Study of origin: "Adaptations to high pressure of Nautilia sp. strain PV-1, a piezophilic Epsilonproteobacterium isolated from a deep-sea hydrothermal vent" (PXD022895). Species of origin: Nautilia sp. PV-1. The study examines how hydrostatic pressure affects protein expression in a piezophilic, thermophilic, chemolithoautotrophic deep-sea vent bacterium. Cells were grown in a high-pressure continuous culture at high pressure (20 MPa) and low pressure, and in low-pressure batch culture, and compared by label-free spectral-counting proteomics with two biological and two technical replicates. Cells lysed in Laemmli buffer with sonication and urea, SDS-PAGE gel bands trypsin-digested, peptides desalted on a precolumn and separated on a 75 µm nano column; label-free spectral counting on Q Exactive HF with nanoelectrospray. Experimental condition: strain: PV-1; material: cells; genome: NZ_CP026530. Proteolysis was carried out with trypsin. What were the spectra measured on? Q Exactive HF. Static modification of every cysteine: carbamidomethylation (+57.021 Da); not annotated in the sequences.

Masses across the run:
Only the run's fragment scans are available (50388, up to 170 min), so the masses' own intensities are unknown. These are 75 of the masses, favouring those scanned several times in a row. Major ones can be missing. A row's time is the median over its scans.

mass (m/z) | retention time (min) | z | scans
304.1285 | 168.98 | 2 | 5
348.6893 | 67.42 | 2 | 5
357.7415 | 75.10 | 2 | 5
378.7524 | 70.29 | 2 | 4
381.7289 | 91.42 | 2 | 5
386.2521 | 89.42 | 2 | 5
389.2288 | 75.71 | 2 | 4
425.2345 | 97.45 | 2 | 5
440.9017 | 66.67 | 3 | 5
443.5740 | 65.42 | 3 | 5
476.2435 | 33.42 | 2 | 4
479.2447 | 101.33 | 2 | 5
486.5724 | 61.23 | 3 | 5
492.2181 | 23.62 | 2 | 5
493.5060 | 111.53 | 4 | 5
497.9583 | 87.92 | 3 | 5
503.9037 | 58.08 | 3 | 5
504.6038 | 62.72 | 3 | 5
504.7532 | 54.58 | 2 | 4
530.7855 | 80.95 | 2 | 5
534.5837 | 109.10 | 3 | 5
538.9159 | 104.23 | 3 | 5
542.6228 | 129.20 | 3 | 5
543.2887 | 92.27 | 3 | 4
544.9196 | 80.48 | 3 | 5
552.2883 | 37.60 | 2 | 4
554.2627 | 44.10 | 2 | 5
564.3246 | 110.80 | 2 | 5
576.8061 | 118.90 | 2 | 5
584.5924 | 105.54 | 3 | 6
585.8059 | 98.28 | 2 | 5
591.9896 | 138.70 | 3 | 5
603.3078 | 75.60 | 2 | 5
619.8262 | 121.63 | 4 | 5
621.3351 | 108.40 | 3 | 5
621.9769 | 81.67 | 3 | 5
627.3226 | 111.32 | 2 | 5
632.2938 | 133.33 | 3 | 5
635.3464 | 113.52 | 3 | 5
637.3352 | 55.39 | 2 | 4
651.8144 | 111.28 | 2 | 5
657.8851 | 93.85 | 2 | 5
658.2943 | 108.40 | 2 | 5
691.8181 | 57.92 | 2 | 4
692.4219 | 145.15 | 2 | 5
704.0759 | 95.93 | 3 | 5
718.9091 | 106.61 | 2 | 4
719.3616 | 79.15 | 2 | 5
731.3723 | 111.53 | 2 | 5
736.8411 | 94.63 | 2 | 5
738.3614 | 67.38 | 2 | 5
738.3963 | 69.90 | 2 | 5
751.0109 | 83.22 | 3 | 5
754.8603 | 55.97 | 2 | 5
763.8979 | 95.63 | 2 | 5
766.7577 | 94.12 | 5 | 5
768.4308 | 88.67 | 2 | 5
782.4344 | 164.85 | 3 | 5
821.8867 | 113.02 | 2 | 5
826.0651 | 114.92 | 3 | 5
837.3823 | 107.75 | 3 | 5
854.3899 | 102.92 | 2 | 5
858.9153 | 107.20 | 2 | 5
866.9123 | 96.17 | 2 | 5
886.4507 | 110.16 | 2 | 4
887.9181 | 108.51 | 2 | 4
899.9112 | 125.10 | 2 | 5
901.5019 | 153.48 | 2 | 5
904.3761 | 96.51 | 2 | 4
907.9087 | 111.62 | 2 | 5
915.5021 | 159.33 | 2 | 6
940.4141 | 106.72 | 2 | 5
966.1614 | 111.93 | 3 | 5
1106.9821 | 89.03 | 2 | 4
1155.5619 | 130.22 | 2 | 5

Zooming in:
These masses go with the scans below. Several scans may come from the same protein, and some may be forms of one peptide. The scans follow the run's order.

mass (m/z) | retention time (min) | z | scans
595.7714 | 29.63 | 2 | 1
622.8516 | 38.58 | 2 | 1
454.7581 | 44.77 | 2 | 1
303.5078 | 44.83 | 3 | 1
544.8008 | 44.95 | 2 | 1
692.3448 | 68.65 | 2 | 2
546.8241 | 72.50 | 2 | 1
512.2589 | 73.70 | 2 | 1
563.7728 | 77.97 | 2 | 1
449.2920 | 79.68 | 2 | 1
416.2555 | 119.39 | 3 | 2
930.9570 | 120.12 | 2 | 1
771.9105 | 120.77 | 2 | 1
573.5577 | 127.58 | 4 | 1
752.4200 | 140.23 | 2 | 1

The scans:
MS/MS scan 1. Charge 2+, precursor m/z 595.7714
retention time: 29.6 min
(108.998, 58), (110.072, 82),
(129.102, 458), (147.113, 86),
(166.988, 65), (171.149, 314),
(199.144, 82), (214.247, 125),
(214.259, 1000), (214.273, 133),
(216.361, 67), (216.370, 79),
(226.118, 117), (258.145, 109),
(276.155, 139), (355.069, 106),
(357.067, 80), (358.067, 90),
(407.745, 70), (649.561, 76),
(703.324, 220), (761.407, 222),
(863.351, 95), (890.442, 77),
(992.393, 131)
Assigned peaks: 147.113 (y1); 276.155 (y2); 703.324 (y6); 863.351 (y7); 992.393 (y8); 199.144 (b2); 129.102 (y1-H2O); 258.145 (y2-H2O); 171.149 (a2)
Rank 1: VVECPNESEK
Assignment confidence: 0.95
Alternative assignments: nothing close
Protein: Ferrochelatase (hemH, B9L8Z5, Nautilia profundicola)

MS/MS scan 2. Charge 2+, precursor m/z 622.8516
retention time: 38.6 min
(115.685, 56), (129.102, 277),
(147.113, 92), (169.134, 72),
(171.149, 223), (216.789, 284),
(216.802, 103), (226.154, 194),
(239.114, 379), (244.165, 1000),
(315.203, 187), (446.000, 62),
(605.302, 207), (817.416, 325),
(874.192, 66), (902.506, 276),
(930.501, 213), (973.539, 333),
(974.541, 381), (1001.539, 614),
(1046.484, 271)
Assigned peaks: 147.113 (y1); 244.165 (y2); 315.203 (y3); 817.416 (b8); 930.501 (b9); 1001.539 (b10); 129.102 (y1-H2O); 226.154 (y2-H2O); 902.506 (a9); 973.539 (a10); 974.541 (a10 iso1)
Rank 1: RQTVSTSGIAPK
Assignment confidence: 0.90
Alternative assignments: nothing close
Protein: Dual-specificity RNA methyltransferase RlmN (rlmN, B9L721, Nautilia profundicola)

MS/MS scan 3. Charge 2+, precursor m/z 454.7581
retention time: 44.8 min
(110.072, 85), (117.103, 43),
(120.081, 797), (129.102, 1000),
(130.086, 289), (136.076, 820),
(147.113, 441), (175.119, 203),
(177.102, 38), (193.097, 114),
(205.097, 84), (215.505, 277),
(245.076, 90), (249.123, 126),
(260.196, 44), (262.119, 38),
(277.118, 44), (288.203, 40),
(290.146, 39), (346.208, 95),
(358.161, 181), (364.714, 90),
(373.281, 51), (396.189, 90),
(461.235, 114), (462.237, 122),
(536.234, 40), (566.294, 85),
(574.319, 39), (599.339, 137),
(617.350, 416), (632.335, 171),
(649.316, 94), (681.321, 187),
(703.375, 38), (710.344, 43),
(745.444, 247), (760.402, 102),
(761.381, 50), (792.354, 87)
Assigned peaks: 147.113 (y1); 260.196 (y2); 373.281 (y3); 617.350 (y5); 536.234 (b4); 649.316 (b5); 129.102 (y1-H2O); 130.086 (y1-NH3); 599.339 (y5-H2O); 358.161 (int. DEI); 136.076 (imm. Y)
Rank 1: KYDEILK
Assignment confidence: 0.40
Alternative assignments: KYEDIIK - 0.20
The evidence is split between these peptides.
Likely also present: FGGAIDGAAK (2+, m/z 453.74): 205.097 (b2); 262.119 (b3); 346.208 (y4); 461.235 (y5); 574.319 (y6)

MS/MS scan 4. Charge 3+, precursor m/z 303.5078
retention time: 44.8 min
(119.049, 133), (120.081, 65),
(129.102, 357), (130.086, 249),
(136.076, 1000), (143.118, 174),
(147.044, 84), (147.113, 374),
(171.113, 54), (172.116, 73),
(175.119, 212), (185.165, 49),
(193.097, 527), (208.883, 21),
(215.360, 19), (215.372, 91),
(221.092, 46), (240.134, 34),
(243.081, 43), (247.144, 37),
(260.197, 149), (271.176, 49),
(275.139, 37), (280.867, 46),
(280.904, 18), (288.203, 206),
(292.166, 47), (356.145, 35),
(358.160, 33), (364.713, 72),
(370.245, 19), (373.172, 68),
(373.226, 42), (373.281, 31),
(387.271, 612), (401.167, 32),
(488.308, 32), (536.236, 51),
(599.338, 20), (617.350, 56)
Assigned peaks: 147.113 (y1); 260.197 (y2); 373.281 (y3); 488.308 (y4); 617.350 (y5); 292.166 (b2); 536.236 (b4); 129.102 (y1-H2O); 130.086 (y1-NH3); 599.338 (y5-H2O); 275.139 (b2-NH3); 358.160 (int. EDI); 136.076 (imm. Y)
Rank 1: KYEDIIK
Assignment confidence: 0.80
Alternative assignments: KYDEILK - 0.15
The evidence is split between these peptides.
Protein: Reverse gyrase (rgy, B9LA13, Nautilia profundicola), if the peptide is right

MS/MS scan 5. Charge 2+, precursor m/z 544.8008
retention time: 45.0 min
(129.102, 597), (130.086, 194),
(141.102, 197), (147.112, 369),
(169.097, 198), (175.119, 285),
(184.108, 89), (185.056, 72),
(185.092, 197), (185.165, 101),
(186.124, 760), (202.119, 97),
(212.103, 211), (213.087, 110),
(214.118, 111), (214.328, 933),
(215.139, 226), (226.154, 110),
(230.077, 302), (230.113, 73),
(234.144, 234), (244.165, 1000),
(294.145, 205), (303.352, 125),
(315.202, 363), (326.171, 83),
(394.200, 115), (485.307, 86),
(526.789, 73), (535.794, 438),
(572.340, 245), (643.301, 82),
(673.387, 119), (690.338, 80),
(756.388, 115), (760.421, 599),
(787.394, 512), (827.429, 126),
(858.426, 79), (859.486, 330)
Compared with scan 2, this peptide measures about 156.10 Da lighter. Recurring here: that scan's y1, y2 and y3.
Assigned peaks: 147.112 (y1); 244.165 (y2); 315.202 (y3); 485.307 (y5); 572.340 (y6); 673.387 (y7); 760.421 (y8); 859.486 (y9); 230.113 (b2); 129.102 (y1-H2O); 130.086 (y1-NH3); 226.154 (y2-H2O); 212.103 (b2-H2O); 213.087 (b2-NH3); 643.301 (b7-H2O); 756.388 (b8-H2O); 827.429 (b9-H2O); 202.119 (a2); 535.794 (parent-H2O++); 141.102 (int. AP-CO); 169.097 (int. AP)
Rank 1: QTVSTSGIAPK
Assignment confidence: 0.99
Alternative assignments: nothing close
Protein: Dual-specificity RNA methyltransferase RlmN (rlmN, B9L721, Nautilia profundicola)

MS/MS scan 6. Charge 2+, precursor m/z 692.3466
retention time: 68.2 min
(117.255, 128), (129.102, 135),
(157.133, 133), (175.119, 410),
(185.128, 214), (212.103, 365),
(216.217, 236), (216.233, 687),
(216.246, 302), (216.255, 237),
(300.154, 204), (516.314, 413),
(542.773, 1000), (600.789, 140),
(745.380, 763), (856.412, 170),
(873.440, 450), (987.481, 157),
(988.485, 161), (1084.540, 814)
Assigned peaks: 175.119 (y1); 516.314 (y4); 745.380 (y7); 873.440 (y8); 987.481 (y9); 1084.540 (y10); 542.773 (y10++); 185.128 (b2); 300.154 (b3); 856.412 (y8-NH3); 157.133 (a2); 212.103 (int. PN); 988.485 (y9 iso1)
Rank 1: IADPNQGGDLLDR
Assignment confidence: 0.99
Alternative assignments: nothing close
Protein: Flagellar biosynthesis protein FlhA (flhA, B9L9I2, Nautilia profundicola)

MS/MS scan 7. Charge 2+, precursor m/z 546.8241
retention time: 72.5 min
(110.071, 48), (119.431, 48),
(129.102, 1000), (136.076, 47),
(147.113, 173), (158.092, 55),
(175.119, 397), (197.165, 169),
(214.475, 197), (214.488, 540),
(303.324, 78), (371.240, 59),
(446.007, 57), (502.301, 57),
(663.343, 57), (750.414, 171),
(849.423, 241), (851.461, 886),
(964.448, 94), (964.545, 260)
Assigned peaks: 175.119 (y1); 502.301 (y4); 750.414 (y6); 851.461 (y7); 964.545 (y8); 158.092 (y1-NH3)
Rank 1: KITTFIVDR
Assignment confidence: 0.99
Alternative assignments: nothing close
Protein: Cyclic dehypoxanthine futalosine synthase (mqnC, B9L9I9, Nautilia profundicola)

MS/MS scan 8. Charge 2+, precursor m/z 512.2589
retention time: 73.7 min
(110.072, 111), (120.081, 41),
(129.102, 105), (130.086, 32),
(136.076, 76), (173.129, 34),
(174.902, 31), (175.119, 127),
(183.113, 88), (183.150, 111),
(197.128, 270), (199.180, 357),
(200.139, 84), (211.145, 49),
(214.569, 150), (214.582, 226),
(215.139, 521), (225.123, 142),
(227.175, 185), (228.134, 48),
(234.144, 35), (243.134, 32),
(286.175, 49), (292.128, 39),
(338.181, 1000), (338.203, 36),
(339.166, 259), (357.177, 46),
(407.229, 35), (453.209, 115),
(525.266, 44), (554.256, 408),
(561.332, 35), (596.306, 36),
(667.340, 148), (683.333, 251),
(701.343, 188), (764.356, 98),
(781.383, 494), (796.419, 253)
Assigned peaks: 175.119 (y1); 338.181 (y2); 453.209 (y3); 554.256 (y4); 667.340 (y5); 781.383 (y6); 243.134 (b2); 357.177 (b3); 764.356 (y6-NH3); 225.123 (b2-H2O); 339.166 (b3-H2O); 215.139 (a2); 200.139 (int. LN-CO); 228.134 (int. LN); 136.076 (imm. Y)
Rank 1: ELNITDYR
Assignment confidence: 0.99
Alternative assignments: nothing close
Protein: Hit family protein (NAMH_0906, B9L9K1, Nautilia profundicola)

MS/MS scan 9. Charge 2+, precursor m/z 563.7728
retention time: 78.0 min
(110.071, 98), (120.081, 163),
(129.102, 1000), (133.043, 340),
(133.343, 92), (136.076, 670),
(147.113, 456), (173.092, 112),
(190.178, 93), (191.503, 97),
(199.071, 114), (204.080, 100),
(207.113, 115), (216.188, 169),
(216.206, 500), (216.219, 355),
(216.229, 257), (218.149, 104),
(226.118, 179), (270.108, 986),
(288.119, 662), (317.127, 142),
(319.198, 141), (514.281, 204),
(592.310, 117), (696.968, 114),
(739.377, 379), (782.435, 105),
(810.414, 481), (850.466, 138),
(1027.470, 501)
Assigned peaks: 147.113 (y1); 218.149 (y2); 319.198 (y3); 592.310 (y5); 739.377 (y6); 810.414 (y7); 1027.470 (y9); 317.127 (b3); 129.102 (a2); 120.081 (imm. F); 133.043 (imm. C(cam))
Rank 1: VGCAFCLTAK
Assignment confidence: 0.99
Alternative assignments: nothing close
Protein: Dual-specificity RNA methyltransferase RlmN (rlmN, B9L721, Nautilia profundicola)

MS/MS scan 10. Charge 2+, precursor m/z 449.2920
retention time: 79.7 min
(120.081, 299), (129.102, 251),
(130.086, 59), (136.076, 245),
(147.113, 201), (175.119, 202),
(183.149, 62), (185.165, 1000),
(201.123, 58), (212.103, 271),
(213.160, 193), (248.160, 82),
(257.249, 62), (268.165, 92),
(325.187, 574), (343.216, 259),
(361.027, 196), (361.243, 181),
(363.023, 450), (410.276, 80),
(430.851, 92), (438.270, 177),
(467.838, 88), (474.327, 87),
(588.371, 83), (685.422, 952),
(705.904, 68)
Assigned peaks: 147.113 (y1); 248.160 (y2); 361.243 (y3); 474.327 (y4); 588.371 (y5); 685.422 (y6); 343.216 (y6++); 213.160 (b2); 129.102 (y1-H2O); 130.086 (y1-NH3); 185.165 (a2); 212.103 (int. PN); 325.187 (int. PNL); 438.270 (int. PNLI)
Rank 1: IVPNLITK
Assignment confidence: 0.98
Alternative assignments: nothing close
Protein: Carbonic anhydrase (NAMH_0508, B9L8G8, Nautilia profundicola)

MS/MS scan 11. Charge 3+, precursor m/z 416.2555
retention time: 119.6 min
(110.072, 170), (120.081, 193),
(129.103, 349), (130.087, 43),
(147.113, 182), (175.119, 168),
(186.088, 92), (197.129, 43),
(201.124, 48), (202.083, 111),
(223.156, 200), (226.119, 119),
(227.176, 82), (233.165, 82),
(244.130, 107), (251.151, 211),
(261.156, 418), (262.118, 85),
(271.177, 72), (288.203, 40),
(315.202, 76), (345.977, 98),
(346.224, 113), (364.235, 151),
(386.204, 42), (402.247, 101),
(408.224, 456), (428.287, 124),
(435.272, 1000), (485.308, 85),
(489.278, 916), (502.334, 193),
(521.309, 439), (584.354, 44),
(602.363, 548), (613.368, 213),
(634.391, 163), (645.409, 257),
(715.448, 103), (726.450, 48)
Assigned peaks: 175.119 (y1); 288.203 (y2); 402.247 (y3); 489.278 (y4); 602.363 (y5); 715.448 (y6); 251.151 (b2); 364.235 (b3); 435.272 (b4); 645.409 (b6); 271.177 (y2-NH3); 584.354 (y5-H2O); 346.224 (b3-H2O); 223.156 (a2); 201.124 (int. IS); 202.083 (int. SN); 227.176 (int. IL); 110.072 (imm. H)
Rank 1: HILAPLISNLR
Assignment confidence: 0.90
Alternative assignments: nothing close
Protein: Ferrochelatase (hemH, B9L8Z5, Nautilia profundicola)

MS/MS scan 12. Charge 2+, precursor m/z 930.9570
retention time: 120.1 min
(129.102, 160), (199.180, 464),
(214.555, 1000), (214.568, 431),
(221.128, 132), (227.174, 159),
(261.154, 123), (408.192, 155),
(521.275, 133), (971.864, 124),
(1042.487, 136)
Assigned peaks: 261.154 (y2); 408.192 (y3); 521.275 (y4); 1042.487 (y8); 227.174 (b2); 129.102 (y1-H2O); 199.180 (a2)
Rank 1: LITFDTQTEQYLM[Oxidation]NK
Assignment confidence: 0.90
Alternative assignments: nothing close
Protein: Flagellar biosynthesis protein FlhA (flhA, B9L9I2, Nautilia profundicola)

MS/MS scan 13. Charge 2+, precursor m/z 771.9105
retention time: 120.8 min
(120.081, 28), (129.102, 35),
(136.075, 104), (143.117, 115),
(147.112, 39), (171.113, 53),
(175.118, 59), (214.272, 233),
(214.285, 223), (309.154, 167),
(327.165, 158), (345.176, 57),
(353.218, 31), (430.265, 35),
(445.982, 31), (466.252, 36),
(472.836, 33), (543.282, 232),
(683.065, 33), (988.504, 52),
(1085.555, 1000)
Assigned peaks: 175.118 (y1); 988.504 (y10); 1085.555 (y11); 543.282 (y11++); 171.113 (b2); 345.176 (b4); 327.165 (b4-H2O); 143.117 (a2)
Rank 1: GLSSIPGAGAEILSDR
Assignment confidence: 0.90
Alternative assignments: nothing close
Protein: Cyclic dehypoxanthine futalosine synthase (mqnC, B9L9I9, Nautilia profundicola)

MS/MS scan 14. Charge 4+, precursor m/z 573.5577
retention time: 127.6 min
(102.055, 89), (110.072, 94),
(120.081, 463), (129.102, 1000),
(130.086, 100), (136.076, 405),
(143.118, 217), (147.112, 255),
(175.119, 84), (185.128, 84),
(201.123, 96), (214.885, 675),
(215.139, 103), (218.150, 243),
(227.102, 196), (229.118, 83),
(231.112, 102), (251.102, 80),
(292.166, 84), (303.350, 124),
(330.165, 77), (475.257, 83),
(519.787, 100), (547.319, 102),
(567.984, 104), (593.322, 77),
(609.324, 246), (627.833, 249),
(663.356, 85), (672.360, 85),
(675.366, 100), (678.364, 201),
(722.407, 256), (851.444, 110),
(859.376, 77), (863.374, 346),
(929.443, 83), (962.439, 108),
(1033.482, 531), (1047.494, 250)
Assigned peaks: 147.112 (y1); 218.150 (y2); 609.324 (y5); 722.407 (y6); 851.444 (y7); 292.166 (b2); 519.787 (b9++); 593.322 (b10++); 672.360 (b12++); 129.102 (y1-H2O); 130.086 (y1-NH3); 201.123 (y2-NH3); 627.833 (b11-H2O++); 663.356 (b12-H2O++); 102.055 (imm. E); 110.072 (imm. H); 120.081 (imm. F); 136.076 (imm. Y)
Rank 1: KYPQITIHGFSAPEIDYIAK
Assignment confidence: 0.90
Alternative assignments: nothing close
Protein: Cyclic dehypoxanthine futalosine synthase (mqnC, B9L9I9, Nautilia profundicola)

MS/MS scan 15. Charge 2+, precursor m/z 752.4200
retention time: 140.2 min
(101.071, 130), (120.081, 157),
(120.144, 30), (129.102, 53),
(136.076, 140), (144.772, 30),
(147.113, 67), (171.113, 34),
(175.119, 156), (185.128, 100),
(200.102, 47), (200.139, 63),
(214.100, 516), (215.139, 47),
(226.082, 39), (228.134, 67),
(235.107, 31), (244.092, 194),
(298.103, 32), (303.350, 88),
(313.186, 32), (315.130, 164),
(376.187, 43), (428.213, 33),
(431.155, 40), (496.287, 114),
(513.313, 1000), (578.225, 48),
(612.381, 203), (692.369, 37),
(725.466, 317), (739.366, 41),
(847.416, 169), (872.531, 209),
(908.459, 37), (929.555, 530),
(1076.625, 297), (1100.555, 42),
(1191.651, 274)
Assigned peaks: 175.119 (y1); 513.313 (y4); 612.381 (y5); 725.466 (y6); 872.531 (y7); 929.555 (y8); 1076.625 (y9); 1191.651 (y10); 185.128 (b2); 313.186 (b3); 428.213 (b4); 496.287 (y4-NH3); 200.102 (int. AQ); 244.092 (int. QD); 315.130 (int. AQD); 101.071 (imm. Q); 120.081 (imm. F)
Rank 1: IAQDFGFLVPQIR
Assignment confidence: 0.99
Alternative assignments: nothing close
Protein: Flagellar biosynthesis protein FlhA (flhA, B9L9I2, Nautilia profundicola)

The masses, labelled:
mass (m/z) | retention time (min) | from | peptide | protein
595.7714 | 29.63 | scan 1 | VVECPNESEK | hemH
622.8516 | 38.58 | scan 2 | RQTVSTSGIAPK | rlmN
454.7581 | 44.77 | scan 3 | KYDEILK (only a guess) | -
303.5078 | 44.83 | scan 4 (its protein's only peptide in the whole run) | KYEDIIK (uncertain) | rgy, if the peptide is right (rests on one peptide)
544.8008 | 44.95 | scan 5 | QTVSTSGIAPK | rlmN
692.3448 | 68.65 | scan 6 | IADPNQGGDLLDR | flhA
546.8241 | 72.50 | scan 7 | KITTFIVDR | mqnC
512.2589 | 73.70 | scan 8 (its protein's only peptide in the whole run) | ELNITDYR | Hit family protein (B9L9K1) (rests on one peptide)
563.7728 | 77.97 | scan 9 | VGCAFCLTAK | rlmN
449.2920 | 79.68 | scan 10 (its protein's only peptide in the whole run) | IVPNLITK | Carbonic anhydrase (B9L8G8) (rests on one peptide)
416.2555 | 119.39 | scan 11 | HILAPLISNLR | hemH
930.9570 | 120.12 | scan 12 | LITFDTQTEQYLM[Oxidation]NK | flhA
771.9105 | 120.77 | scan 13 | GLSSIPGAGAEILSDR | mqnC
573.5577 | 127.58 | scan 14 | KYPQITIHGFSAPEIDYIAK | mqnC
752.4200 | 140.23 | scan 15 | IAQDFGFLVPQIR | flhA

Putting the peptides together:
- Scans 1 and 11: 2 peptides of Ferrochelatase (hemH, B9L8Z5, Nautilia profundicola). These scans cover residues 39-49 and 272-281 of its 298 residues.
- Scans 2, 5 and 9: 3 peptides of Dual-specificity RNA methyltransferase RlmN (rlmN, B9L721, Nautilia profundicola). These scans cover residues 122-131 and 198-209 of its 354 residues.
- Scans 6, 12 and 15: 3 peptides of Flagellar biosynthesis protein FlhA (flhA, B9L9I2, Nautilia profundicola). These scans cover residues 355-367, 375-387 and 579-593 of its 683 residues.
- Scans 7, 13 and 14: 3 peptides of Cyclic dehypoxanthine futalosine synthase (mqnC, B9L9I9, Nautilia profundicola). These scans cover residues 35-43, 117-136 and 153-168 of its 348 residues.